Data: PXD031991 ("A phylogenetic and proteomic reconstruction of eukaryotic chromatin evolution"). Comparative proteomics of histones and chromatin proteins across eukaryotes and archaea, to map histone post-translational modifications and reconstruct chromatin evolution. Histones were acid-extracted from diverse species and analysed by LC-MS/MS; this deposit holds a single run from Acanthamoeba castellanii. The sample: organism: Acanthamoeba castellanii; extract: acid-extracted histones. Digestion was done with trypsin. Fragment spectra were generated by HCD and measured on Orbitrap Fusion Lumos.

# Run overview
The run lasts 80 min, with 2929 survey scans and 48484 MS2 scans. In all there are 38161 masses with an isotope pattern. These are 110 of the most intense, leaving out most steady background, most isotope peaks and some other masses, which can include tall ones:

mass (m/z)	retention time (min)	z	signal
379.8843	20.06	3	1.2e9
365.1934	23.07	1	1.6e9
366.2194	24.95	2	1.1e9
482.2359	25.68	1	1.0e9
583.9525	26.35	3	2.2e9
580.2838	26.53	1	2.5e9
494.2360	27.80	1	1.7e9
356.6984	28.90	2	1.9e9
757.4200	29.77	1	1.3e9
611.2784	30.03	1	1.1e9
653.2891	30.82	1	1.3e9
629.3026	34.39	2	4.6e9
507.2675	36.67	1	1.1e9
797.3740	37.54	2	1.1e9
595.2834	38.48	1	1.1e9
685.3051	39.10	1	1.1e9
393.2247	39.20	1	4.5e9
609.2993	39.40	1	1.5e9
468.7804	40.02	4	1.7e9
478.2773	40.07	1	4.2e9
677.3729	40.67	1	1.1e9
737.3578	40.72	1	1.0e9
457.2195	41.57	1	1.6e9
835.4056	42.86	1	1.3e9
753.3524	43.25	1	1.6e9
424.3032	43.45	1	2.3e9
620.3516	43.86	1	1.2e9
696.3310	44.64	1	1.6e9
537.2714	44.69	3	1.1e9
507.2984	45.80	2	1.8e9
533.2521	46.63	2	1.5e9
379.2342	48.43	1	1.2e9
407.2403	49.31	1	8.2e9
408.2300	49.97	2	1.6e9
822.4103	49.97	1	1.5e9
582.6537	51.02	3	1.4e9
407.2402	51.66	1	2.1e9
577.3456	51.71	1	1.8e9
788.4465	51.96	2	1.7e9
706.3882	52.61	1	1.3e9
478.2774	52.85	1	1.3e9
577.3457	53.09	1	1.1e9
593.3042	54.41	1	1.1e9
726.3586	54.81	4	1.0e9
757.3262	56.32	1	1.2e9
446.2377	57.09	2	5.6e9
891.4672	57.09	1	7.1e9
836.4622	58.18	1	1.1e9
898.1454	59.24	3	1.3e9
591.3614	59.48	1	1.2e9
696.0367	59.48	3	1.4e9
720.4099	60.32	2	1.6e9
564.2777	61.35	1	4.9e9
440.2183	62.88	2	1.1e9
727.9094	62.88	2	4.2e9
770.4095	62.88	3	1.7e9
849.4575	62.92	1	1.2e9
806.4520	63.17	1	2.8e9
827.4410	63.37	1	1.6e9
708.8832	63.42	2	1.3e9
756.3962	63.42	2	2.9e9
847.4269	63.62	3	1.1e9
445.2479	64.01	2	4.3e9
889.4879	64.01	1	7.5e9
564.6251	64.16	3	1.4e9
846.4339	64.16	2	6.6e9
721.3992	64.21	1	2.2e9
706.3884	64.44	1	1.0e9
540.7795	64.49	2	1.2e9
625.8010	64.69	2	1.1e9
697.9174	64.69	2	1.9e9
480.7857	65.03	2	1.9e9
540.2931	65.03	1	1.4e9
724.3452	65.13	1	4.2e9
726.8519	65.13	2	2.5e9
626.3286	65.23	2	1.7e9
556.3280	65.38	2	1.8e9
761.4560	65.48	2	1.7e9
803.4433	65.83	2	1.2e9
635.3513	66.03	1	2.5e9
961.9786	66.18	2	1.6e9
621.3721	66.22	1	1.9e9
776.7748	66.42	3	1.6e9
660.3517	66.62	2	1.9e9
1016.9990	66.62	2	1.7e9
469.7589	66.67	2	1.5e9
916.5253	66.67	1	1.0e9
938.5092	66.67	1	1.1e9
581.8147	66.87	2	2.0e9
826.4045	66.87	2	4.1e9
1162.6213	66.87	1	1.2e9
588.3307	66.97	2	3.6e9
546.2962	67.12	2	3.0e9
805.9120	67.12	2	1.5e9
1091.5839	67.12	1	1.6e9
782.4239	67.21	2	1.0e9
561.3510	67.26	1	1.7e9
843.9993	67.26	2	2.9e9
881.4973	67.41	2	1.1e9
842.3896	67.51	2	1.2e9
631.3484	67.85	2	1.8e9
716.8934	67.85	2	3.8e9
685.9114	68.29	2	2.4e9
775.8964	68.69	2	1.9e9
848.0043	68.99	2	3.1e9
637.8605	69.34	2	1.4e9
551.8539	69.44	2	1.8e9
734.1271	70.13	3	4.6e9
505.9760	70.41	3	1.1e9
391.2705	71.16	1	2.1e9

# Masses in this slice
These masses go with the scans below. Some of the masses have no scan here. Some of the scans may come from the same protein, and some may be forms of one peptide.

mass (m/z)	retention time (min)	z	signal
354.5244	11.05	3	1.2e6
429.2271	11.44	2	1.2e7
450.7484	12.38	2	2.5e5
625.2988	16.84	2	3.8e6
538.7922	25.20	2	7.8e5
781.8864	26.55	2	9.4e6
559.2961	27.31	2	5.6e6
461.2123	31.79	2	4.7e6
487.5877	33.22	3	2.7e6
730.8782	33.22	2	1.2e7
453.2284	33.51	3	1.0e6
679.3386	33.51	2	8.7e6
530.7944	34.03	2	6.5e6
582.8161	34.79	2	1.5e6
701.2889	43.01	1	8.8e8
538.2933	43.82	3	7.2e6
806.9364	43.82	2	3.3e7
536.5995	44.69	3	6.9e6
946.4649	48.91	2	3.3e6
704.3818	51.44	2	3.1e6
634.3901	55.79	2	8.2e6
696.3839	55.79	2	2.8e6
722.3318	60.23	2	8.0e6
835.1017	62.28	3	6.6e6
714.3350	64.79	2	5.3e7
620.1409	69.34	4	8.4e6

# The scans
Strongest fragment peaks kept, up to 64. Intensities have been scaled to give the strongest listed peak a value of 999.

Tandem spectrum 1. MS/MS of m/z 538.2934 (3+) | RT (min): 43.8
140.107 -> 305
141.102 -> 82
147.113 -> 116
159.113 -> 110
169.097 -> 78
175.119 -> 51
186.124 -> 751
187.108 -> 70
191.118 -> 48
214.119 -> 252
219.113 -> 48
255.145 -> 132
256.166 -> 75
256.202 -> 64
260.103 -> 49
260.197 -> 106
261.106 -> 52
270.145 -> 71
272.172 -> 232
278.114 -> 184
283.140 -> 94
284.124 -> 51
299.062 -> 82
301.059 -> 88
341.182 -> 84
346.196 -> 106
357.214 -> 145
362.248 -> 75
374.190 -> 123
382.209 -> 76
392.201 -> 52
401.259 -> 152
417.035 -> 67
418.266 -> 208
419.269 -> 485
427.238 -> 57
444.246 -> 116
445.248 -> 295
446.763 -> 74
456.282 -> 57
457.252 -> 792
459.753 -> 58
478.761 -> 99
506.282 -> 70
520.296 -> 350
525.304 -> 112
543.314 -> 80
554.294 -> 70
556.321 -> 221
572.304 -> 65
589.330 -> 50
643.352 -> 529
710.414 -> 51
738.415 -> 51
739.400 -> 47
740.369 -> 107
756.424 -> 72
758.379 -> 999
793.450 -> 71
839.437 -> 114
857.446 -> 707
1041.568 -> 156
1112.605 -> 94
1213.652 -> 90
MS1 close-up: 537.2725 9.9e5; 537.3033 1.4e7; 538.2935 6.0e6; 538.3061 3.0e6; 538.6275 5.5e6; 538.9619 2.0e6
Ranking: {"NVSVTAK(prop)VDSVGQPR": "90%"}
Protein: Putative nucleic acid binding OB-fold tRNA/helicase-type (NVIE_009740, A0A060HPR7, Nitrososphaera viennensis)
Identified fragments:
- y1, 175.119
- y2, 272.172
- y4, 457.252
- y5, 556.321
- y6, 643.352
- y7, 758.379
- y8, 857.446
- y9, 1041.568
- y10, 1112.605
- b2, 214.119
- b6, 572.304
- b7, 756.424
- b12, 1213.652
- y2-NH3, 255.145
- y7-H2O, 740.369
- y8-H2O, 839.437
- b3-H2O, 283.140
- b3-NH3, 284.124
- b4-H2O, 382.209
- b6-H2O, 554.294
- b7-H2O, 738.415
- b7-NH3, 739.400
- a2, 186.124
- int. VS-CO, 159.113
- int. VS-H2O, 169.097
- int. VS, 187.108
- int. AK(prop), 256.166
- int. TAK(prop), 357.214
- int. VTAK(prop), 456.282

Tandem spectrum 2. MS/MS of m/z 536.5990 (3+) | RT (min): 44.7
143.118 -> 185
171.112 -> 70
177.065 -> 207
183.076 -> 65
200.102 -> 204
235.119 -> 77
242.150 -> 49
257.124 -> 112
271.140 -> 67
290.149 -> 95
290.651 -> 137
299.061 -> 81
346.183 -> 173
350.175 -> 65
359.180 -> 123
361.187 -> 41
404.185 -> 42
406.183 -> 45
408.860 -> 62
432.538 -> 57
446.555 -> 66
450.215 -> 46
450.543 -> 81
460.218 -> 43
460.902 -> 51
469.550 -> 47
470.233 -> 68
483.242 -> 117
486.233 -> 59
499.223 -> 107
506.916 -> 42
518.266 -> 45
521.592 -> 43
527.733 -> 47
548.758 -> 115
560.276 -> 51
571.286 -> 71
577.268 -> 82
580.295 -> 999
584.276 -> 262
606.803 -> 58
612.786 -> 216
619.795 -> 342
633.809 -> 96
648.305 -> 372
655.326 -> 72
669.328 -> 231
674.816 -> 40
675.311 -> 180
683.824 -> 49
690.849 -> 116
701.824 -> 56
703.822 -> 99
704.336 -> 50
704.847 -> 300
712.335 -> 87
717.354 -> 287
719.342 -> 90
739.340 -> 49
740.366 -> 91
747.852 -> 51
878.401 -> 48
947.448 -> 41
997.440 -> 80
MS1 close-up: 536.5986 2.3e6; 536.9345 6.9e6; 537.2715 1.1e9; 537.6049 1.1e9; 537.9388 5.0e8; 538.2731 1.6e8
Ranking: {"GAAAAMTATTGGAVAGSSR": "30%"}
Identified fragments:
- y14^2+, 633.809
- y15^2+, 669.328
- y16^2+, 704.847
- y16^3+, 470.233
- y17^2+, 740.366
- b3, 200.102
- b4, 271.140
- y5-NH3, 460.218

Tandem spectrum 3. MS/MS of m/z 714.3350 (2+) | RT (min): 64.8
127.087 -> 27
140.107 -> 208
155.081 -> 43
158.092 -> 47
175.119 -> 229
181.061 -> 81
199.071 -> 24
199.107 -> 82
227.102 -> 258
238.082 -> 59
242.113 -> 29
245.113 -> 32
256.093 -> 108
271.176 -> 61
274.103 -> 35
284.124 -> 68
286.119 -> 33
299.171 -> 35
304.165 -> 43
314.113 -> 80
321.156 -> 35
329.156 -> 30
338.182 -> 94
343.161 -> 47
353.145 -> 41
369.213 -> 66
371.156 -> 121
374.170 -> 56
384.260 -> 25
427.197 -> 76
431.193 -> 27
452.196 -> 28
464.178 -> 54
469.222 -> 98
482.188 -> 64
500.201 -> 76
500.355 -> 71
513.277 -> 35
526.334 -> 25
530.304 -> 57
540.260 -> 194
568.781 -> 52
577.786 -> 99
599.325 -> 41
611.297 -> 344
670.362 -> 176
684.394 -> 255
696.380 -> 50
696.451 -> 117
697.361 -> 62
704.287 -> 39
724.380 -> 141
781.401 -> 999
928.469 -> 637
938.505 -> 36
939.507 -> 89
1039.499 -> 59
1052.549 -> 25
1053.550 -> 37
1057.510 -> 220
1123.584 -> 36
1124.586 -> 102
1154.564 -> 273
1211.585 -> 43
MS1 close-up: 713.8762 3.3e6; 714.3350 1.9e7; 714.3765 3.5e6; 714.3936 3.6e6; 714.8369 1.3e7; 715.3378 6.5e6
Ranking: {"(ac)-SSGPEFGLAAMYR": "99%"}
Protein: Archaeal histone (NVIE_010150, A0A060HNU7, Nitrososphaera viennensis)
Identified fragments:
- y1, 175.119
- y2, 338.182
- y3, 469.222
- y4, 540.260
- y5, 611.297
- y6, 724.380
- y7, 781.401
- y8, 928.469
- y9, 1057.510
- y10, 1154.564
- y10^2+, 577.786
- y11, 1211.585
- b3, 274.103
- b4, 371.156
- b5, 500.201
- b7, 704.287
- y1-NH3, 158.092
- y2-NH3, 321.156
- y3-NH3, 452.196
- y9-H2O, 1039.499
- y10-H2O^2+, 568.781
- b2-H2O, 199.071
- b3-H2O, 256.093
- b4-H2O, 353.145
- b5-H2O, 482.188
- a4, 343.161
- int. GP-CO, 127.087
- int. GP, 155.081
- int. PE-CO, 199.107
- int. PE, 227.102
- int. SGP, 242.113
- int. GPE, 284.124
- int. PEF, 374.170
- int. GPEF, 431.193

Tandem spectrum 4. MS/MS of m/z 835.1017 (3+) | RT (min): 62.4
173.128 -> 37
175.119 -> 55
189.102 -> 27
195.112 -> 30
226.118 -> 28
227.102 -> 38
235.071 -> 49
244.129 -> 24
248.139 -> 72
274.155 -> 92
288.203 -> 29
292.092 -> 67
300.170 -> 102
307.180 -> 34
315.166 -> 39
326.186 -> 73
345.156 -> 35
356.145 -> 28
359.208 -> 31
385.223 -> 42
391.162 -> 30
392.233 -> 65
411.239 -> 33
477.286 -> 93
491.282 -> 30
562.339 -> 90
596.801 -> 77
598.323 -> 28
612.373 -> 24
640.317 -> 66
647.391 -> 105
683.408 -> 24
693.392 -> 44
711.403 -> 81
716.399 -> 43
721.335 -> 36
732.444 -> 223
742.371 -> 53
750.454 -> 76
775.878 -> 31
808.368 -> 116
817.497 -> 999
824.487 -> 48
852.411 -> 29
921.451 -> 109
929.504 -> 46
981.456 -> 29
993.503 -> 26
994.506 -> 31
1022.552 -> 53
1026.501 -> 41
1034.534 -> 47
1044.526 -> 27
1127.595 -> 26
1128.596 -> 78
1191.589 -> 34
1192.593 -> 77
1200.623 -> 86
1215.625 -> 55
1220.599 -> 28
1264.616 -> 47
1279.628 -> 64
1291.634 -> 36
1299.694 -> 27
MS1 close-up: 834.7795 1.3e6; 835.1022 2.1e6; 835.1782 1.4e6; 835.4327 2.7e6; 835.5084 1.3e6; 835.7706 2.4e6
Ranking: {"TVNLK(prop)AGGTNTVADAIISDDSGSIK": "40%"}
Protein: Putative nucleic acid binding OB-fold tRNA/helicase-type (NVIE_009740, A0A060HPR7, Nitrososphaera viennensis), if the peptide is right
Identified fragments:
- y5, 491.282
- y7, 721.335
- y8, 808.368
- y9, 921.451
- y10, 1034.534
- y12, 1220.599
- y13, 1291.634
- b3, 315.166
- b5, 612.373
- b6, 683.408
- b12-NH3^2+, 598.323
- a2, 173.128

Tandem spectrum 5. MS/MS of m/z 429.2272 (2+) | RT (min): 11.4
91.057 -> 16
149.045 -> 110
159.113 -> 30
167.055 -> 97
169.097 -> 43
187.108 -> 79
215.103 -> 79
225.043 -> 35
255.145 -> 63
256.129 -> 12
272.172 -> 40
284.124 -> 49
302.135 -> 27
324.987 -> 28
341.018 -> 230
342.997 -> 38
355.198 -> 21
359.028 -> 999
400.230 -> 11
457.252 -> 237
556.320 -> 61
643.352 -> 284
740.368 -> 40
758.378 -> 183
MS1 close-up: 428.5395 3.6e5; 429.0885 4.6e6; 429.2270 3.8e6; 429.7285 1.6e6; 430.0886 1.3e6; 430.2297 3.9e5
Compared with scan 1, this peptide measures about 755.42 Da lighter. Recurring here: scan 1's y2, y4, y5, y6 and y7.
Ranking: {"VDSVGQPR": "98%"}
Protein: Putative nucleic acid binding OB-fold tRNA/helicase-type (NVIE_009740, A0A060HPR7, Nitrososphaera viennensis)
Identified fragments:
- y2, 272.172
- y3, 400.230
- y4, 457.252
- y5, 556.320
- y6, 643.352
- y7, 758.378
- b2, 215.103
- b3, 302.135
- y2-NH3, 255.145
- y7-H2O, 740.368
- b3-H2O, 284.124
- a2, 187.108

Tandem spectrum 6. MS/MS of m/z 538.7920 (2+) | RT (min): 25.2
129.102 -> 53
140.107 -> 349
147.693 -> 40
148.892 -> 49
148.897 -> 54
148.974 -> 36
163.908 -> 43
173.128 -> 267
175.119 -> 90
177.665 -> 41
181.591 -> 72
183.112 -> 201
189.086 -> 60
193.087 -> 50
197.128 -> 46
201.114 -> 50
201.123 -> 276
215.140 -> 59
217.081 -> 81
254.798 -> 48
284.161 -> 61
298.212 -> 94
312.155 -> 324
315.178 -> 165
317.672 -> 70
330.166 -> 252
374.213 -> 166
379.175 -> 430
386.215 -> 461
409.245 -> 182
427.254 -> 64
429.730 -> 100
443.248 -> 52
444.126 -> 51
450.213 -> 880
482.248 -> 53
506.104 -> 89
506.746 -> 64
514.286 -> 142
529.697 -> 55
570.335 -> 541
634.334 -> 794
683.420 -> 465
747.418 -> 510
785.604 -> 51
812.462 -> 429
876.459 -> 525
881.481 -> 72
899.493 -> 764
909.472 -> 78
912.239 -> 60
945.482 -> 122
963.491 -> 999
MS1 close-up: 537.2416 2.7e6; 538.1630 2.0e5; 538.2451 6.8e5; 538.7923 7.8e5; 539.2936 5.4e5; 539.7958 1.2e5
Ranking: {"ISELK(prop)AGM(ox)R": "90%"}
Protein: Putative nucleic acid binding OB-fold tRNA/helicase-type (NVIE_009740, A0A060HPR7, Nitrososphaera viennensis)
Identified fragments:
- y1, 175.119
- y3, 379.175
- y4, 450.213
- y5, 634.334
- y5^2+, 317.672
- y6, 747.418
- y6^2+, 374.213
- y7, 876.459
- y8, 963.491
- y8^2+, 482.248
- b2, 201.123
- b3, 330.166
- b4, 443.248
- y3-CH4SO, 315.178
- y4-CH4SO, 386.215
- y5-CH4SO, 570.335
- y6-CH4SO, 683.420
- y7-CH4SO, 812.462
- y7-H2O^2+, 429.730
- y8-CH4SO, 899.493
- y8-H2O, 945.482
- b2-H2O, 183.112
- b3-H2O, 312.155
- a2, 173.128
- int. SE-CO, 189.086
- int. SE, 217.081
- int. LK(prop), 298.212
- int. ELK(prop)-H2O, 409.245
- int. ELK(prop), 427.254
- int. SELK(prop), 514.286

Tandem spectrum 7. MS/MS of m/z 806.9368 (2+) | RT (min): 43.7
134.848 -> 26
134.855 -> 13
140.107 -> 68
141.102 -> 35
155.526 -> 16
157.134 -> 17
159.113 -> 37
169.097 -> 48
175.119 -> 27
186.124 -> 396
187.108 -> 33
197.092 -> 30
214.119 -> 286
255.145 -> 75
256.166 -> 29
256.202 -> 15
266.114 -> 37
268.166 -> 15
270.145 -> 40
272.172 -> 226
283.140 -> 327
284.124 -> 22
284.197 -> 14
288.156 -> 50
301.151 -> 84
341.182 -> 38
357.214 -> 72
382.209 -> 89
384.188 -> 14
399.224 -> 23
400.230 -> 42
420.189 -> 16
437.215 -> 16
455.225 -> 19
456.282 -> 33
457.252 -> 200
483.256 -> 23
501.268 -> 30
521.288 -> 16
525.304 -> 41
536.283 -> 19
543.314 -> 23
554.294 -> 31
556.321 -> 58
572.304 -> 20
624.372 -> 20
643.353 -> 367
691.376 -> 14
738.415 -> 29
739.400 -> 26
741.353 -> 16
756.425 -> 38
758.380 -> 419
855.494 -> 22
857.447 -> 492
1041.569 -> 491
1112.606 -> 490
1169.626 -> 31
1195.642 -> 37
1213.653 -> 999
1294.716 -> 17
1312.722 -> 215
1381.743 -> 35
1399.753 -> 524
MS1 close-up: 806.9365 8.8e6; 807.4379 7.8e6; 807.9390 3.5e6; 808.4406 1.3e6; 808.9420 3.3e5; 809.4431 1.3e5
Same neutral mass as scan 1, at another charge and at about the same time. Recurring here: that scan's y2, y4, y5, y6, y7, y8, y9 and y10.
Ranking: {"NVSVTAK(prop)VDSVGQPR": "90%"}
Protein: Putative nucleic acid binding OB-fold tRNA/helicase-type (NVIE_009740, A0A060HPR7, Nitrososphaera viennensis)
Identified fragments:
- y1, 175.119
- y2, 272.172
- y3, 400.230
- y4, 457.252
- y5, 556.321
- y6, 643.353
- y7, 758.380
- y8, 857.447
- y9, 1041.569
- y9^2+, 521.288
- y10, 1112.606
- y12, 1312.722
- y13, 1399.753
- b2, 214.119
- b3, 301.151
- b5, 501.268
- b6, 572.304
- b7, 756.425
- b8, 855.494
- b12, 1213.653
- y2-NH3, 255.145
- y7-NH3, 741.353
- y12-H2O, 1294.716
- y13-H2O, 1381.743
- y13-H2O^2+, 691.376
- b2-NH3, 197.092
- b3-H2O, 283.140
- b3-NH3, 284.124
- b4-H2O, 382.209
- b5-H2O, 483.256
- b6-H2O, 554.294
- b7-H2O, 738.415
- b7-NH3, 739.400
- b12-H2O, 1195.642
- a2, 186.124
- int. VS-CO, 159.113
- int. VS-H2O, 169.097
- int. VS, 187.108
- int. AK(prop), 256.166
- int. K(prop)V-CO, 256.202
- int. SVT-H2O, 270.145
- int. K(prop)V, 284.197
- int. SVT, 288.156
- int. TAK(prop), 357.214
- int. K(prop)VD, 399.224
- int. VTAK(prop), 456.282

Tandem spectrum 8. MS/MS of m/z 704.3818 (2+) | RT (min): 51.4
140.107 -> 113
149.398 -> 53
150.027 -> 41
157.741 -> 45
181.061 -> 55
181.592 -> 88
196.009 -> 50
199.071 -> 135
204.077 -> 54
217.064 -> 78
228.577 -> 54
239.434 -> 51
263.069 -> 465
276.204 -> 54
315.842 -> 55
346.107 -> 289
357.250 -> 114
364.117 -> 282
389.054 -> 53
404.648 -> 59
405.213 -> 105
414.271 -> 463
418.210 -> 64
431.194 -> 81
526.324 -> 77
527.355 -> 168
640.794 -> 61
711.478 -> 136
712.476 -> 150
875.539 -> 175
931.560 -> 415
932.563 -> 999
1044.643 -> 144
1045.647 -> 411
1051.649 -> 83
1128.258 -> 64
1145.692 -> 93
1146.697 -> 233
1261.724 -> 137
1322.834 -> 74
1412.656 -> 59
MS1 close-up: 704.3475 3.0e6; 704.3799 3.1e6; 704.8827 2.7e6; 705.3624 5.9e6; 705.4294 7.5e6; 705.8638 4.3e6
Ranking: {"M(ox)DTIGYK(prop)IGPIK": "90%"}
Protein: DNA/RNA-binding protein Alba (albA, A0A060HMU9, Nitrososphaera viennensis)
Identified fragments:
- y3, 357.250
- y4, 414.271
- y5, 527.355
- y6, 711.478
- y8, 931.560
- y9, 1044.643
- y10, 1145.692
- b2, 263.069
- b3, 364.117
- b2-CH4SO, 199.071
- b3-H2O, 346.107
- int. GYK(prop), 405.213

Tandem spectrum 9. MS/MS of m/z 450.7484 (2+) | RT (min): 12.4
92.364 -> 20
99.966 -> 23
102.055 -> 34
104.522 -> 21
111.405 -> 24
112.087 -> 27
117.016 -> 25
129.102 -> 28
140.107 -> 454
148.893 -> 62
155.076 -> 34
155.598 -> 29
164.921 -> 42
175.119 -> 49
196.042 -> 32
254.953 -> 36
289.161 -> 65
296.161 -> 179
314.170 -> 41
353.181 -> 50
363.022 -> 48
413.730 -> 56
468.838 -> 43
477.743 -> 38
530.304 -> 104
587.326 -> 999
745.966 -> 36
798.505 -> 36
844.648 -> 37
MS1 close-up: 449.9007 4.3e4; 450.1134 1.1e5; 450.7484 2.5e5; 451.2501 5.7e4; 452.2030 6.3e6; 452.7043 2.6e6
Ranking: {"EK(prop)GGK(prop)NR": "90%"}
Protein: Zinc-ribbon domain-containing protein (NVIE_018880, A0A060HRI8, Nitrososphaera viennensis)
Identified fragments:
- y1, 175.119
- y2, 289.161
- y4, 530.304
- y5, 587.326
- b2, 314.170
- b2-H2O, 296.161
- b3-H2O, 353.181
- a1, 102.055
- Imm-R-NH3, 112.087

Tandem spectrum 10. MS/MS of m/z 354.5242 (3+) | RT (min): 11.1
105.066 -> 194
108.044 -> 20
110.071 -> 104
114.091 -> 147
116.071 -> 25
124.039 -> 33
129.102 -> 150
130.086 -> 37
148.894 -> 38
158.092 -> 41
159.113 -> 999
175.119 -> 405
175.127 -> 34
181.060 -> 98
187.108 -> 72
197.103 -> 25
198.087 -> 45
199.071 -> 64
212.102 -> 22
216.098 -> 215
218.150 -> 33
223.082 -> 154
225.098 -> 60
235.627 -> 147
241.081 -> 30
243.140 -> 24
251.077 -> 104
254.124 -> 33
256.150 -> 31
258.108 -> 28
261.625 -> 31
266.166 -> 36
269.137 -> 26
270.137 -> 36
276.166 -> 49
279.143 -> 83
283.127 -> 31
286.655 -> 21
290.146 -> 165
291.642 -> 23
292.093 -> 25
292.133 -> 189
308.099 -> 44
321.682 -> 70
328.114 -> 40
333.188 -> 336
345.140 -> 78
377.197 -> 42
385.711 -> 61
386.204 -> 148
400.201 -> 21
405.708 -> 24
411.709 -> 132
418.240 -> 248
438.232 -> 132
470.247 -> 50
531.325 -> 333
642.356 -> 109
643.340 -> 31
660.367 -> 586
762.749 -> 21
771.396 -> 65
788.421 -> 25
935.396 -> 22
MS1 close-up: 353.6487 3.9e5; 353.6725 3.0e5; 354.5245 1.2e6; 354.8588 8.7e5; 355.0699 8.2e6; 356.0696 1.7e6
Ranking: {"SVSQELKDR": "99%"}
Protein: Small ribosomal subunit protein eS6 (rps6e, A0A060HTL8, Nitrososphaera viennensis)
Identified fragments:
- y1, 175.119
- y2, 290.146
- y3, 418.240
- y4, 531.325
- y4^2+, 266.166
- y5, 660.367
- y6, 788.421
- y7^2+, 438.232
- b2, 187.108
- y1-NH3, 158.092
- y5-H2O, 642.356
- y5-NH3, 643.340
- y5-H2O^2+, 321.682
- y6-NH3, 771.396
- y6-H2O^2+, 385.711
- y6-NH3^2+, 386.204
- a2, 159.113
- int. SQ-H2O, 198.087
- int. SQ, 216.098
- int. QE, 258.108
- int. SQE, 345.140

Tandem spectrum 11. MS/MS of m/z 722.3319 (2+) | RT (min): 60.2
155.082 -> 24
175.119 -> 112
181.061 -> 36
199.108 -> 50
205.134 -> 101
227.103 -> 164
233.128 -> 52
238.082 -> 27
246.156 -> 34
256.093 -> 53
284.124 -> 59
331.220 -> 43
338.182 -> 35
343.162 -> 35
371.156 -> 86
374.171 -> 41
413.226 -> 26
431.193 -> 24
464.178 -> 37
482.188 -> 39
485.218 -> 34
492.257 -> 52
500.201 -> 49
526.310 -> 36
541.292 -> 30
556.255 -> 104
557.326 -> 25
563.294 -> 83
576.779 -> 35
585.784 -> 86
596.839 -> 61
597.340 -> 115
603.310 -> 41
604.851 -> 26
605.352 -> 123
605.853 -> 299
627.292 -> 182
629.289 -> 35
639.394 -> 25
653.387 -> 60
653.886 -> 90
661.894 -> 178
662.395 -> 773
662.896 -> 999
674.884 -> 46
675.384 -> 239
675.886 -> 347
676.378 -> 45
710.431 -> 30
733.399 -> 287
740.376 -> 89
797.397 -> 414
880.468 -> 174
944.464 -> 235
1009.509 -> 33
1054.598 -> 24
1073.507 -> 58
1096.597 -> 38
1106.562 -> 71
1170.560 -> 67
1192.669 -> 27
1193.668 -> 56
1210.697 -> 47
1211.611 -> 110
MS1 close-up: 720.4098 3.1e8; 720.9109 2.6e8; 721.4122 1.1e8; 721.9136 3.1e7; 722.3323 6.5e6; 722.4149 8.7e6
Against scan 3, this peptide measures about 15.99 Da heavier. Recurring here: that scan's b4, b5, y1 and y2. Moved by the same mass: scan 3's y3 to 485.218, y4 to 556.255, y5 to 627.292, y6 to 740.376, y7 to 797.397.
Ranking: {"(ac)-SSGPEFGLAAM(ox)YR": "99%"}
Protein: Archaeal histone (NVIE_010150, A0A060HNU7, Nitrososphaera viennensis)
Identified fragments:
- y1, 175.119
- y2, 338.182
- y3, 485.218
- y4, 556.255
- y5, 627.292
- y6, 740.376
- y7, 797.397
- y8, 944.464
- y9, 1073.507
- y10, 1170.560
- y10^2+, 585.784
- b4, 371.156
- b5, 500.201
- y4-CH4SO, 492.257
- y5-CH4SO, 563.294
- y6-CH4SO, 676.378
- y7-CH4SO, 733.399
- y8-CH4SO, 880.468
- y9-CH4SO, 1009.509
- y10-CH4SO, 1106.562
- y10-H2O^2+, 576.779
- b3-H2O, 256.093
- b5-H2O, 482.188
- a4, 343.162
- int. GPE, 284.124
- int. PEF, 374.171
- int. GPEF, 431.193

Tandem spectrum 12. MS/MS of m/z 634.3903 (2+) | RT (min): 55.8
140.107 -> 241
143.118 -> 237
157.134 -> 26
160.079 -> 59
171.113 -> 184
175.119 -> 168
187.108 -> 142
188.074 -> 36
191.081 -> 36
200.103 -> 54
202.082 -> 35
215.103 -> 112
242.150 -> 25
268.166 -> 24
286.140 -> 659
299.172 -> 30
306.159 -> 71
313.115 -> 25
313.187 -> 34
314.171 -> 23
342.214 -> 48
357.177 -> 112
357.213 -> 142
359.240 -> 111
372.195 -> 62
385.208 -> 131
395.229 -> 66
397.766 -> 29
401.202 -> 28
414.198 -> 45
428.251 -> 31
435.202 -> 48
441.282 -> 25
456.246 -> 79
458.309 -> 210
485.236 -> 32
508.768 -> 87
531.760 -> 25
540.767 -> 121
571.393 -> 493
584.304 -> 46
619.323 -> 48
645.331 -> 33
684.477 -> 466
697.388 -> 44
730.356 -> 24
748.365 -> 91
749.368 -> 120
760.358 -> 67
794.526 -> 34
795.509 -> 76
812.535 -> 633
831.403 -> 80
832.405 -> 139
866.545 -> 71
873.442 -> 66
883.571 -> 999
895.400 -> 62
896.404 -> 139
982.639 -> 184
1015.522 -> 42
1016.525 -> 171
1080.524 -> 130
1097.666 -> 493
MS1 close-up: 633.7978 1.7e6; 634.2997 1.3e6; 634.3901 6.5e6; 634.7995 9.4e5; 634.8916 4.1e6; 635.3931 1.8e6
Ranking: {"AVDVAQIIVK(prop)R": "90%"}
Protein: DNA/RNA-binding protein Alba (albA, A0A060HMU9, Nitrososphaera viennensis)
Identified fragments:
- y1, 175.119
- y2, 359.240
- y3, 458.309
- y4, 571.393
- y5, 684.477
- y6, 812.535
- y7, 883.571
- y8, 982.639
- y9, 1097.666
- b2, 171.113
- b3, 286.140
- b4, 385.208
- b5, 456.246
- b6, 584.304
- b7, 697.388
- y2-NH3, 342.214
- y3-NH3, 441.282
- y6-NH3, 795.509
- y7-NH3, 866.545
- a2, 143.118
- a4, 357.213
- a5, 428.251
- int. VD-CO, 187.108
- int. AQ, 200.103
- int. VD, 215.103
- int. QI, 242.150
- int. VAQ, 299.172
- int. AQI, 313.187
- int. VDV, 314.171
- int. DVAQ, 414.198

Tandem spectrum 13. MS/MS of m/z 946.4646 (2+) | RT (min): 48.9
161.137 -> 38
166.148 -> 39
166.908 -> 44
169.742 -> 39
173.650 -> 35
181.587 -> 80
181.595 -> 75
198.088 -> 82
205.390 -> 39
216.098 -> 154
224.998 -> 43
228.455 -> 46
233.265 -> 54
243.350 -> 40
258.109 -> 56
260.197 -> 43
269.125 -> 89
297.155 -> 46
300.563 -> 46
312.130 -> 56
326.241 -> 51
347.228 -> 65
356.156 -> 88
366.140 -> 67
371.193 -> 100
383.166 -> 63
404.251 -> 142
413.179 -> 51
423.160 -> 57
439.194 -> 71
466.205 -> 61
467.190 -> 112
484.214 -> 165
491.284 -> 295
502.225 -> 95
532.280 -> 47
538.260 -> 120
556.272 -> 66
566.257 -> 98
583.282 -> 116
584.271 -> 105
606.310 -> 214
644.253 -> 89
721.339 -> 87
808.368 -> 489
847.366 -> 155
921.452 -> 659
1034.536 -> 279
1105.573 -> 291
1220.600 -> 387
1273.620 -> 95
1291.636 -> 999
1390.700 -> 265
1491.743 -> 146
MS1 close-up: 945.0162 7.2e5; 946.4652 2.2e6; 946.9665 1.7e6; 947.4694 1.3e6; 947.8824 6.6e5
Ranking: {"AGGTNTVADAIISDDSGSIK": "99%"}
Protein: Putative nucleic acid binding OB-fold tRNA/helicase-type (NVIE_009740, A0A060HPR7, Nitrososphaera viennensis)
Identified fragments:
- y2, 260.197
- y3, 347.228
- y4, 404.251
- y5, 491.284
- y6, 606.310
- y7, 721.339
- y8, 808.368
- y9, 921.452
- y10, 1034.536
- y11, 1105.573
- y12, 1220.600
- y13, 1291.636
- y14, 1390.700
- y15, 1491.743
- b6, 502.225
- y13-H2O, 1273.620
- b4-H2O, 269.125
- b5-H2O, 383.166
- b6-H2O, 484.214
- b7-H2O, 583.282
- b7-NH3, 584.271
- int. TN-H2O, 198.088
- int. TN, 216.098
- int. ADA, 258.109
- int. ADAI, 371.193

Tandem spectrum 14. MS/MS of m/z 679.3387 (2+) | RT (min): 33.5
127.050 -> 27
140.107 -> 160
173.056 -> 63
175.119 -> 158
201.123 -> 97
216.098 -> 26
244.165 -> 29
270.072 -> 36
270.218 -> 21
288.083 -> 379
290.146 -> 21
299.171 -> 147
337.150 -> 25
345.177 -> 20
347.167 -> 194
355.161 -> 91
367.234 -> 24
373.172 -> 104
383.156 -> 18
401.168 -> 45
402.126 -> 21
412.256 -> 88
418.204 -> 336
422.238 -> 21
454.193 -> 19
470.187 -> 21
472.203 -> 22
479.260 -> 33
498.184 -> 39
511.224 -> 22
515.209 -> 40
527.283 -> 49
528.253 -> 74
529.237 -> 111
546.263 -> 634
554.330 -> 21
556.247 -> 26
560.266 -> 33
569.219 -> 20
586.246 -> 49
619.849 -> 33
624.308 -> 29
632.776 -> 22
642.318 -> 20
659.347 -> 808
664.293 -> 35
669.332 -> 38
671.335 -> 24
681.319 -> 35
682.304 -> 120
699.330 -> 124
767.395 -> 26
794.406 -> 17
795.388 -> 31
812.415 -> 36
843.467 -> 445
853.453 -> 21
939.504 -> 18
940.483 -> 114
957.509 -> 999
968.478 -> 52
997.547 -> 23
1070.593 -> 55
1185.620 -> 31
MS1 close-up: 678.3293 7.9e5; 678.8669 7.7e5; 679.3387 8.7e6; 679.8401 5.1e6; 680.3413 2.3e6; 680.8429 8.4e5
Ranking: {"GDDINK(prop)IQAGDR": "90%"}
Protein: Putative nucleic acid binding OB-fold tRNA/helicase-type (NVIE_009740, A0A060HPR7, Nitrososphaera viennensis)
Identified fragments:
- y1, 175.119
- y2, 290.146
- y3, 347.167
- y4, 418.204
- y5, 546.263
- y6, 659.347
- y7, 843.467
- y7^2+, 422.238
- y8, 957.509
- y8^2+, 479.260
- y9, 1070.593
- y10, 1185.620
- b2, 173.056
- b3, 288.083
- b4, 401.168
- b5, 515.209
- b6, 699.330
- b7, 812.415
- y5-H2O, 528.253
- y5-NH3, 529.237
- y6-NH3, 642.318
- y8-H2O, 939.504
- y9-NH3^2+, 527.283
- b3-H2O, 270.072
- b4-H2O, 383.156
- b5-NH3, 498.184
- b6-H2O, 681.319
- b6-NH3, 682.304
- b7-H2O, 794.406
- b7-NH3, 795.388
- a4, 373.172
- a6, 671.335
- int. NK(prop), 299.171
- int. INK(prop), 412.256

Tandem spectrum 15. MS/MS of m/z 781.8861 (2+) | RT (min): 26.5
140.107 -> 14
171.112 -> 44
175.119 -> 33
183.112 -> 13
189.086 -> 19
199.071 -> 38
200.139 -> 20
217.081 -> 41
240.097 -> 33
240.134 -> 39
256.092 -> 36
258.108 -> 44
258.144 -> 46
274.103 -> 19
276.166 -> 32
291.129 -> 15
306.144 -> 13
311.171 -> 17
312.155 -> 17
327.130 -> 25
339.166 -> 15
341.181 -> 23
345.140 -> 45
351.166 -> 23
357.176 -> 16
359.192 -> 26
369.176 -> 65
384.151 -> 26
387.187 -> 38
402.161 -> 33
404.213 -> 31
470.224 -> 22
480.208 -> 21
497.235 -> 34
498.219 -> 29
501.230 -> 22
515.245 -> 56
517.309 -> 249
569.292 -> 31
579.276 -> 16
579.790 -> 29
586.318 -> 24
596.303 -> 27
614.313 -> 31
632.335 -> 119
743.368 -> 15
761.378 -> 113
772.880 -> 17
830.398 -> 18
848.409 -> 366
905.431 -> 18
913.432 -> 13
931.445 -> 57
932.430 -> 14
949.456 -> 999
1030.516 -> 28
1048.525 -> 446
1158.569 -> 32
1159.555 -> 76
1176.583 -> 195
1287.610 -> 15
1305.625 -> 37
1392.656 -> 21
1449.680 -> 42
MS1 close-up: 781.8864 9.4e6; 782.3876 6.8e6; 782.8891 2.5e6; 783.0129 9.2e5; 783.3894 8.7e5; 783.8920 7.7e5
Ranking: {"LGSEQVTSEDGK(prop)TR": "90%"}
Protein: DNA/RNA-binding protein Alba (albA, A0A060HMU9, Nitrososphaera viennensis)
Identified fragments:
- y1, 175.119
- y2, 276.166
- y4, 517.309
- y5, 632.335
- y6, 761.378
- y7, 848.409
- y8, 949.456
- y9, 1048.525
- y10, 1176.583
- y11, 1305.625
- y12, 1392.656
- y13, 1449.680
- b2, 171.112
- b3, 258.144
- b4, 387.187
- b5, 515.245
- b6, 614.313
- b12, 1287.610
- y6-H2O, 743.368
- y7-H2O, 830.398
- y8-NH3, 932.430
- y9-H2O, 1030.516
- y10-H2O, 1158.569
- y10-NH3, 1159.555
- y10-H2O^2+, 579.790
- b3-H2O, 240.134
- b4-H2O, 369.176
- b5-H2O, 497.235
- b5-NH3, 498.219
- b6-H2O, 596.303
- b9-H2O, 913.432
- a4, 359.192
- a6, 586.318
- precursor-H2O^2+, 772.880
- int. TS, 189.086
- int. SE-H2O, 199.071
- int. SE, 217.081
- int. EQ-H2O, 240.097
- int. GSE-H2O, 256.092
- int. EQ, 258.108
- int. GSE, 274.103
- int. SEQ-H2O, 327.130
- int. EQV-H2O, 339.166
- int. SEQ, 345.140
- int. EQV, 357.176
- int. GSEQ, 402.161

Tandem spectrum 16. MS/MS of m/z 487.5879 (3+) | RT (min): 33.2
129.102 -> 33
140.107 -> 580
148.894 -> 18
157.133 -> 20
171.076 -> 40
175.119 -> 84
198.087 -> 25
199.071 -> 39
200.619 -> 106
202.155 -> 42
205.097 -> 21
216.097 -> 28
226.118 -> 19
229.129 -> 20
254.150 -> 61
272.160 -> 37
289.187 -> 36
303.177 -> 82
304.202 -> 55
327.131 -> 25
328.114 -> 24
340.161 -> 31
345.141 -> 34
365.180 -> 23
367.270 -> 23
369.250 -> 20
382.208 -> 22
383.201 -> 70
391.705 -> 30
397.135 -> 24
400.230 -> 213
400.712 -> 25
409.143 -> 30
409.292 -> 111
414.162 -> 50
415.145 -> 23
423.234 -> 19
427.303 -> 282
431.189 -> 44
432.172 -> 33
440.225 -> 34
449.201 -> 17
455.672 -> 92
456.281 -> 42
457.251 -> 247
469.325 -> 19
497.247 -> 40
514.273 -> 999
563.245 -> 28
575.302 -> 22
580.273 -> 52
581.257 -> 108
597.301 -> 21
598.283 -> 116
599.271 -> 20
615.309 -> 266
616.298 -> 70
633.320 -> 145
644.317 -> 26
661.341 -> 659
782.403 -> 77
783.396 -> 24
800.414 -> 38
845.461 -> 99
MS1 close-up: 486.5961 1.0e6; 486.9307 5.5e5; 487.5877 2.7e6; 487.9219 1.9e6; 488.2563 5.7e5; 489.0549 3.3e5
Ranking: {"QSESK(prop)K(prop)FGGPGAR": "90%"}
Protein: 30S ribosomal protein S9 (rps9p, A0A060HLY8, Nitrososphaera viennensis)
Identified fragments:
- y1, 175.119
- y3, 303.177
- y4, 400.230
- y4^2+, 200.619
- y5, 457.251
- y5^2+, 229.129
- y6, 514.273
- y7, 661.341
- y8, 845.461
- y8^2+, 423.234
- b2, 216.097
- b3, 345.141
- b4, 432.172
- b5, 616.298
- b6, 800.414
- b6^2+, 400.712
- y4-NH3, 383.201
- y5-NH3, 440.225
- y6-NH3, 497.247
- y7-NH3, 644.317
- b2-H2O, 198.087
- b2-NH3, 199.071
- b3-H2O, 327.131
- b3-NH3, 328.114
- b4-H2O, 414.162
- b4-NH3, 415.145
- b5-H2O, 598.283
- b5-NH3, 599.271
- b6-H2O, 782.403
- b6-H2O^2+, 391.705
- int. FG, 205.097
- int. PGA, 226.118
- int. SK(prop)-H2O, 254.150
- int. SK(prop), 272.160
- int. K(prop)K(prop), 369.250
- int. SK(prop)K(prop), 456.281

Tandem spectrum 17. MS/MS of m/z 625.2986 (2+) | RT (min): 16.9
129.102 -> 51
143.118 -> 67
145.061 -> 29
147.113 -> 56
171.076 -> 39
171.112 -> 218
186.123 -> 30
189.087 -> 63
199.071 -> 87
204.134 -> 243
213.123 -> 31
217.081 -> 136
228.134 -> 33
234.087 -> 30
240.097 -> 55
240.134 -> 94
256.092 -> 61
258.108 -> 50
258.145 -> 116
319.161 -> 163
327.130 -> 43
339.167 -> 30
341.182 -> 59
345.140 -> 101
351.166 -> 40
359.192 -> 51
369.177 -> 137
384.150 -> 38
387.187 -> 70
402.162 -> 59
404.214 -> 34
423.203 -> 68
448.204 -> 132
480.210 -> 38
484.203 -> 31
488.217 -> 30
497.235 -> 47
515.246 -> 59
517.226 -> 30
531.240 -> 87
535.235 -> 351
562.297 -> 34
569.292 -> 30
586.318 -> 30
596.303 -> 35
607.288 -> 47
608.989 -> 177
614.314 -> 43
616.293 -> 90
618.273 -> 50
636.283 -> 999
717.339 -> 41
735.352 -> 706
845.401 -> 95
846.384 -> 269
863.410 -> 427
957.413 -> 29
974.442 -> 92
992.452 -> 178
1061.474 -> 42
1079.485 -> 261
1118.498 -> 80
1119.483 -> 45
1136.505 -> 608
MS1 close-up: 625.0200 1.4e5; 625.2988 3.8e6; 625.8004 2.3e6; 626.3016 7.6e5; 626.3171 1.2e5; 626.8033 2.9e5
Compared with scan 15, this peptide measures about 313.18 Da lighter. The peaks in common include that scan's b2, b3, b4, b5 and b6. Shifted by that mass: scan 15's y4 to 204.134 (y2 here), y5 to 319.161 (y3 here), y6 to 448.204 (y4 here), y7 to 535.235 (y5 here), y8 to 636.283 (y6 here).
Ranking: {"LGSEQVTSEDGK": "99%"}
Protein: DNA/RNA-binding protein Alba (albA, A0A060HMU9, Nitrososphaera viennensis)
Identified fragments:
- y1, 147.113
- y2, 204.134
- y3, 319.161
- y4, 448.204
- y5, 535.235
- y6, 636.283
- y7, 735.352
- y8, 863.410
- y9, 992.452
- y10, 1079.485
- y11, 1136.505
- b2, 171.112
- b3, 258.145
- b4, 387.187
- b5, 515.246
- b6, 614.314
- y1-H2O, 129.102
- y2-H2O, 186.123
- y5-H2O, 517.226
- y6-H2O, 618.273
- y7-H2O, 717.339
- y8-H2O, 845.401
- y8-NH3, 846.384
- y8-H2O^2+, 423.203
- y9-H2O, 974.442
- y9-NH3^2+, 488.217
- y10-H2O, 1061.474
- y10-H2O^2+, 531.240
- y11-H2O, 1118.498
- y11-NH3, 1119.483
- b3-H2O, 240.134
- b4-H2O, 369.177
- b5-H2O, 497.235
- b6-H2O, 596.303
- a2, 143.118
- a4, 359.192
- a6, 586.318
- precursor-H2O^2+, 616.293
- int. GS, 145.061
- int. TS-H2O, 171.076
- int. TS, 189.087
- int. SE-H2O, 199.071
- int. SE, 217.081
- int. QV, 228.134
- int. EQ-H2O, 240.097
- int. EQ, 258.108
- int. SEQ-H2O, 327.130
- int. SEQ, 345.140
- int. GSEQ, 402.162

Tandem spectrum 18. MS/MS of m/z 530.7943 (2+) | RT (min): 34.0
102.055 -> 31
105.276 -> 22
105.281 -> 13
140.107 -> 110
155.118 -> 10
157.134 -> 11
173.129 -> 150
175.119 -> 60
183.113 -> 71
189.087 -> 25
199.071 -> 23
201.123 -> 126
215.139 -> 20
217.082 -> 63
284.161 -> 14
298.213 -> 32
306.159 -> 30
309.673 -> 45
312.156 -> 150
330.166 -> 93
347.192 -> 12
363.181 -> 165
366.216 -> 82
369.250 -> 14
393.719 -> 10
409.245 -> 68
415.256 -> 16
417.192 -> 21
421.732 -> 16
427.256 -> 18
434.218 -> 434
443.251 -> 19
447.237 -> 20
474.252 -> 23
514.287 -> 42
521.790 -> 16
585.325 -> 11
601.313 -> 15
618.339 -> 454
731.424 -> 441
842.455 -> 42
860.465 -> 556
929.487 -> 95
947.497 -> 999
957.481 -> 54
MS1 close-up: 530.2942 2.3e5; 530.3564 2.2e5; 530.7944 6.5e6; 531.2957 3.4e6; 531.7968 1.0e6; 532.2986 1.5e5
Relative to scan 6, this peptide measures about 16.00 Da lighter. Recurring here: that scan's b2, b3, b4 and y1. Moved by the same mass, divided by the ion's charge: scan 6's y3 to 363.181, y4 to 434.218, y5 to 618.339, y5^2+ to 309.673, y6 to 731.424.
Ranking: {"ISELK(prop)AGMR": "90%"}
Protein: Putative nucleic acid binding OB-fold tRNA/helicase-type (NVIE_009740, A0A060HPR7, Nitrososphaera viennensis)
Identified fragments:
- y1, 175.119
- y2, 306.159
- y3, 363.181
- y4, 434.218
- y5, 618.339
- y5^2+, 309.673
- y6, 731.424
- y6^2+, 366.216
- y7, 860.465
- y8, 947.497
- y8^2+, 474.252
- b2, 201.123
- b3, 330.166
- b4, 443.251
- y4-NH3, 417.192
- y5-NH3, 601.313
- y7-H2O, 842.455
- y7-H2O^2+, 421.732
- y8-H2O, 929.487
- b2-H2O, 183.113
- b3-H2O, 312.156
- a2, 173.129
- a4, 415.256
- precursor-H2O^2+, 521.790
- int. SE-CO, 189.087
- int. SE-H2O, 199.071
- int. SE, 217.082
- int. LK(prop), 298.213
- int. LK(prop)A, 369.250
- int. ELK(prop)-H2O, 409.245
- int. ELK(prop), 427.256
- int. SELK(prop), 514.287
- Imm-E, 102.055

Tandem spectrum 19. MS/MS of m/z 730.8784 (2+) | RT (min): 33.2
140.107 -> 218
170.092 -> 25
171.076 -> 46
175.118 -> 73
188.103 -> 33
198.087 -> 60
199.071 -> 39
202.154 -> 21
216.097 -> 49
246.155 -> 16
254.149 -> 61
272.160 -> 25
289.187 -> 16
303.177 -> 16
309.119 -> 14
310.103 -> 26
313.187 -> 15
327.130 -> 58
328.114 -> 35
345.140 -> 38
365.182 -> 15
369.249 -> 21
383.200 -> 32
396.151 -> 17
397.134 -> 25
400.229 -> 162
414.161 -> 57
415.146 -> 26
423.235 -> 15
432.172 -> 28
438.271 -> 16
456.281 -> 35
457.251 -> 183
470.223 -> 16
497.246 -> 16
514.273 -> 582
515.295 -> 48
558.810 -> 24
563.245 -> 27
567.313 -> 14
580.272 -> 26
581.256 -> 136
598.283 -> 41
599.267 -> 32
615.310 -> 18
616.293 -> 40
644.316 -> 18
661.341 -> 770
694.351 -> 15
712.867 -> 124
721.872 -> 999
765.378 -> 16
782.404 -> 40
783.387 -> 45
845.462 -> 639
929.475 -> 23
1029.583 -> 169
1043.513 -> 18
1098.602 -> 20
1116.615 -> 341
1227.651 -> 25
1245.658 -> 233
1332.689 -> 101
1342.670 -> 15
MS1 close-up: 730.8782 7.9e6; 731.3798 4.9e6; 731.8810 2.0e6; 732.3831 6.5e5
Same neutral mass as scan 16, in a different charge state and at about the same time. The peaks in common include that scan's y1, y3, y4, y5, y6, y7, y8 and y8^2+.
Ranking: {"QSESK(prop)K(prop)FGGPGAR": "90%"}
Protein: 30S ribosomal protein S9 (rps9p, A0A060HLY8, Nitrososphaera viennensis)
Identified fragments:
- y1, 175.118
- y2, 246.155
- y3, 303.177
- y4, 400.229
- y5, 457.251
- y6, 514.273
- y7, 661.341
- y8, 845.462
- y8^2+, 423.235
- y9, 1029.583
- y9^2+, 515.295
- y10, 1116.615
- y10^2+, 558.810
- y11, 1245.658
- y12, 1332.689
- b2, 216.097
- b3, 345.140
- b4, 432.172
- b5, 616.293
- y4-NH3, 383.200
- y6-NH3, 497.246
- y7-NH3, 644.316
- y10-H2O, 1098.602
- y11-H2O, 1227.651
- b2-H2O, 198.087
- b2-NH3, 199.071
- b3-H2O, 327.130
- b3-NH3, 328.114
- b4-H2O, 414.161
- b4-NH3, 415.146
- b5-H2O, 598.283
- b5-NH3, 599.267
- b6-H2O, 782.404
- b6-NH3, 783.387
- b7-H2O, 929.475
- b9-H2O, 1043.513
- a2, 188.103
- precursor-H2O^2+, 721.872
- int. SK(prop)-H2O, 254.149
- int. SK(prop), 272.160
- int. K(prop)K(prop), 369.249
- int. SK(prop)K(prop)-H2O, 438.271
- int. SK(prop)K(prop), 456.281

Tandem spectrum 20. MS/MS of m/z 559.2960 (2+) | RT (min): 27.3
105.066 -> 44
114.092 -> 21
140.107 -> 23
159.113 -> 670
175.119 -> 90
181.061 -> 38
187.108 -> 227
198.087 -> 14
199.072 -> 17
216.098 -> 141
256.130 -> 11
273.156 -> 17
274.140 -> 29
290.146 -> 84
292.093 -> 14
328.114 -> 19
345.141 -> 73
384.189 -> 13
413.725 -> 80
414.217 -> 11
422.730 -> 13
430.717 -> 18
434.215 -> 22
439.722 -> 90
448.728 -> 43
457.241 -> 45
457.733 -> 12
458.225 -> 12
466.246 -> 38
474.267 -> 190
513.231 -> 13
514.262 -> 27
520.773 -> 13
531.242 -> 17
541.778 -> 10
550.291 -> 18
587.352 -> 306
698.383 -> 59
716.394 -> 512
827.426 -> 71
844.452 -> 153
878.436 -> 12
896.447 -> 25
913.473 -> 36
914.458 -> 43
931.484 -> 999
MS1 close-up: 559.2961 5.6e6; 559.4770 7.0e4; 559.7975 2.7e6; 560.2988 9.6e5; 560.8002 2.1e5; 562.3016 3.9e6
Compared with scan 10, this peptide measures about 56.03 Da heavier. Recurring here: that scan's b2, y1 and y2. Moved by the same mass, divided by the ion's charge: that scan's y3 to 474.267, y4 to 587.352, y5 to 716.394, y6 to 844.452, y7^2+ to 466.246.
Ranking: {"SVSQELK(prop)DR": "90%"}
Protein: Small ribosomal subunit protein eS6 (rps6e, A0A060HTL8, Nitrososphaera viennensis)
Identified fragments:
- y1, 175.119
- y2, 290.146
- y3, 474.267
- y4, 587.352
- y5, 716.394
- y6, 844.452
- y6^2+, 422.730
- y7, 931.484
- y7^2+, 466.246
- b2, 187.108
- b3, 274.140
- b5, 531.242
- y3-NH3, 457.241
- y5-H2O, 698.383
- y6-NH3, 827.426
- y6-H2O^2+, 413.725
- y6-NH3^2+, 414.217
- y7-H2O, 913.473
- y7-NH3, 914.458
- y7-NH3^2+, 457.733
- b3-H2O, 256.130
- b4-H2O, 384.189
- b5-H2O, 513.231
- a2, 159.113
- precursor-H2O^2+, 550.291
- int. SQ-H2O, 198.087
- int. SQ, 216.098
- int. SQE, 345.141
- int. SQEL, 458.225

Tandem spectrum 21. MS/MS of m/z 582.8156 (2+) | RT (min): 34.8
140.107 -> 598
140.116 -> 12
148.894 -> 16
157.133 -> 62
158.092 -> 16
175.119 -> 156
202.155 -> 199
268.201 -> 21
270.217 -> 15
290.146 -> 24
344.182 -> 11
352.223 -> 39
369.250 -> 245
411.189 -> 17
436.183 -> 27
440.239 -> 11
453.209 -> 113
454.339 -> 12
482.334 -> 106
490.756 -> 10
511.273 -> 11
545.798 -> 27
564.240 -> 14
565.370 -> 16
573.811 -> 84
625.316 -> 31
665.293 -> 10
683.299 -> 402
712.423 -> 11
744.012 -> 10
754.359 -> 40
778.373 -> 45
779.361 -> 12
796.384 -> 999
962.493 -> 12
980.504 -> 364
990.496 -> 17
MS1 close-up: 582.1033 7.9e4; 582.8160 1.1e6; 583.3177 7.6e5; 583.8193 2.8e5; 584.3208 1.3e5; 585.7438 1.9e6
Ranking: {"K(prop)K(prop)LTEYDR": "75%", "(prop)-KK(prop)LTEYDR": "15%"}
Protein: 30S ribosomal protein S9 (rps9p, A0A060HLY8, Nitrososphaera viennensis)
Identified fragments (first sequence):
- y1, 175.119
- y2, 290.146
- y3, 453.209
- y5, 683.299
- y6, 796.384
- y7, 980.504
- y7^2+, 490.756
- b2, 369.250
- b3, 482.334
- b5, 712.423
- y1-NH3, 158.092
- y3-NH3, 436.183
- y4-H2O, 564.240
- y5-H2O, 665.293
- y6-H2O, 778.373
- y6-NH3, 779.361
- y7-H2O, 962.493
- b2-NH3, 352.223
- b4-H2O, 565.370
- a1, 157.133
- a3, 454.339
- precursor-H2O^2+, 573.811
- int. LTE, 344.182

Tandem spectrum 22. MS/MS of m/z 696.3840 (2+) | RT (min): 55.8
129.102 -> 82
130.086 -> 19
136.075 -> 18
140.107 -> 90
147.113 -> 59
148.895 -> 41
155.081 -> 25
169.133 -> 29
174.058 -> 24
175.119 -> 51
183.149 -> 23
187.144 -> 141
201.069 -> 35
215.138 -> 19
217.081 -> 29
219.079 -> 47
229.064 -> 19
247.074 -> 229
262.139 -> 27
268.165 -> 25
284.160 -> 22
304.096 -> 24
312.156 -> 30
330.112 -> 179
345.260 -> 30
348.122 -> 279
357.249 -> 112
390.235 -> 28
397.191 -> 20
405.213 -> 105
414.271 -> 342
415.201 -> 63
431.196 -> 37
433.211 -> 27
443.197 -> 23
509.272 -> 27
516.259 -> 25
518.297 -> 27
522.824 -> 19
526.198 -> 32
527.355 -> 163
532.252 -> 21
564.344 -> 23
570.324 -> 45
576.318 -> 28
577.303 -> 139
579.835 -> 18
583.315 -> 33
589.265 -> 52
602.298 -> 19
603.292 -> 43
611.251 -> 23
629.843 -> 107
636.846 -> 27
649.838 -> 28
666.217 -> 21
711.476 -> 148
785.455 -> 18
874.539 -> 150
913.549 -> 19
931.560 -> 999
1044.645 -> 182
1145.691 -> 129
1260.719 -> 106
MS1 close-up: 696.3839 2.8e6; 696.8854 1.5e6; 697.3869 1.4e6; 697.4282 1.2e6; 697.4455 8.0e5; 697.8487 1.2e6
Compared with scan 8, the neutral mass is about 16.00 Da lighter. Recurring here: that scan's y3, y4, y5, y6, y8, y9 and y10. Moved by the same mass: scan 8's b2 to 247.074, b3 to 348.122.
Ranking: {"MDTIGYK(prop)IGPIK": "90%"}
Protein: DNA/RNA-binding protein Alba (albA, A0A060HMU9, Nitrososphaera viennensis)
Identified fragments:
- y1, 147.113
- y3, 357.249
- y4, 414.271
- y5, 527.355
- y6, 711.476
- y7, 874.539
- y8, 931.560
- y9, 1044.645
- y9^2+, 522.824
- y10, 1145.691
- y11, 1260.719
- b2, 247.074
- b3, 348.122
- b7^2+, 433.211
- y1-H2O, 129.102
- y1-NH3, 130.086
- y10-H2O^2+, 564.344
- b2-H2O, 229.064
- b3-H2O, 330.112
- b4-H2O, 443.197
- a2, 219.079
- int. GP, 155.081
- int. TI-CO, 187.144
- int. TI, 215.138
- int. DT, 217.081
- int. IGP, 268.165
- int. GYK(prop), 405.213
- int. IGYK(prop), 518.297
- Imm-Y, 136.075

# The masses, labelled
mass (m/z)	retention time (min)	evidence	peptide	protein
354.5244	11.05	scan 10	SVSQELKDR	rps6e
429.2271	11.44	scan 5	VDSVGQPR	Putative nucleic acid binding OB-fold tRNA/helicase-type (A0A060HPR7)
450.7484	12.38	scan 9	EK(prop)GGK(prop)NR	Zinc-ribbon domain-containing protein (A0A060HRI8)
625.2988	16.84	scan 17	LGSEQVTSEDGK	albA
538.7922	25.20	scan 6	ISELK(prop)AGM(ox)R	Putative nucleic acid binding OB-fold tRNA/helicase-type (A0A060HPR7)
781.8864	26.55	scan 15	LGSEQVTSEDGK(prop)TR	albA
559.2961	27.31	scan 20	SVSQELK(prop)DR	rps6e
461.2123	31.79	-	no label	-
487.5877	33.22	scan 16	QSESK(prop)K(prop)FGGPGAR	rps9p
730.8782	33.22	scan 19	QSESK(prop)K(prop)FGGPGAR	rps9p
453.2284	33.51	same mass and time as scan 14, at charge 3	GDDINK(prop)IQAGDR	Putative nucleic acid binding OB-fold tRNA/helicase-type (A0A060HPR7)
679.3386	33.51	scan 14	GDDINK(prop)IQAGDR	Putative nucleic acid binding OB-fold tRNA/helicase-type (A0A060HPR7)
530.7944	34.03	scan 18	ISELK(prop)AGMR	Putative nucleic acid binding OB-fold tRNA/helicase-type (A0A060HPR7)
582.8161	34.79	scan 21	K(prop)K(prop)LTEYDR (site uncertain)	rps9p
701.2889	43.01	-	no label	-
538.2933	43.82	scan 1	NVSVTAK(prop)VDSVGQPR	Putative nucleic acid binding OB-fold tRNA/helicase-type (A0A060HPR7)
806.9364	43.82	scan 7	NVSVTAK(prop)VDSVGQPR	Putative nucleic acid binding OB-fold tRNA/helicase-type (A0A060HPR7)
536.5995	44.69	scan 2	GAAAAMTATTGGAVAGSSR (only a guess)	-
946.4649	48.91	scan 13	AGGTNTVADAIISDDSGSIK	Putative nucleic acid binding OB-fold tRNA/helicase-type (A0A060HPR7)
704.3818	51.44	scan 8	M(ox)DTIGYK(prop)IGPIK	albA
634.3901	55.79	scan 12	AVDVAQIIVK(prop)R	albA
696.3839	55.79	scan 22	MDTIGYK(prop)IGPIK	albA
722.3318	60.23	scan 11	(ac)-SSGPEFGLAAM(ox)YR	Archaeal histone (A0A060HNU7)
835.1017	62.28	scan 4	TVNLK(prop)AGGTNTVADAIISDDSGSIK (only a guess)	Putative nucleic acid binding OB-fold tRNA/helicase-type (A0A060HPR7), if the peptide is right
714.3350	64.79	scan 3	(ac)-SSGPEFGLAAMYR	Archaeal histone (A0A060HNU7)
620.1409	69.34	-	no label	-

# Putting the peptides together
- Scans 1, 5, 6, 7, 13, 14 and 18: 5 peptides of Putative nucleic acid binding OB-fold tRNA/helicase-type (NVIE_009740, A0A060HPR7, Nitrososphaera viennensis). These scans cover residues 3-26, 32-51 and 56-67 of its 95 residues. Scan 4 may belong here too.
- Scans 8, 12, 15, 17 and 22: 4 peptides of DNA/RNA-binding protein Alba (albA, A0A060HMU9, Nitrososphaera viennensis). These scans cover residues 53-89 of its 102 residues.
- Scans 16, 19 and 21: 2 peptides of 30S ribosomal protein S9 (rps9p, A0A060HLY8, Nitrososphaera viennensis). These scans cover residues 120-127 and 136-148 of its 156 residues.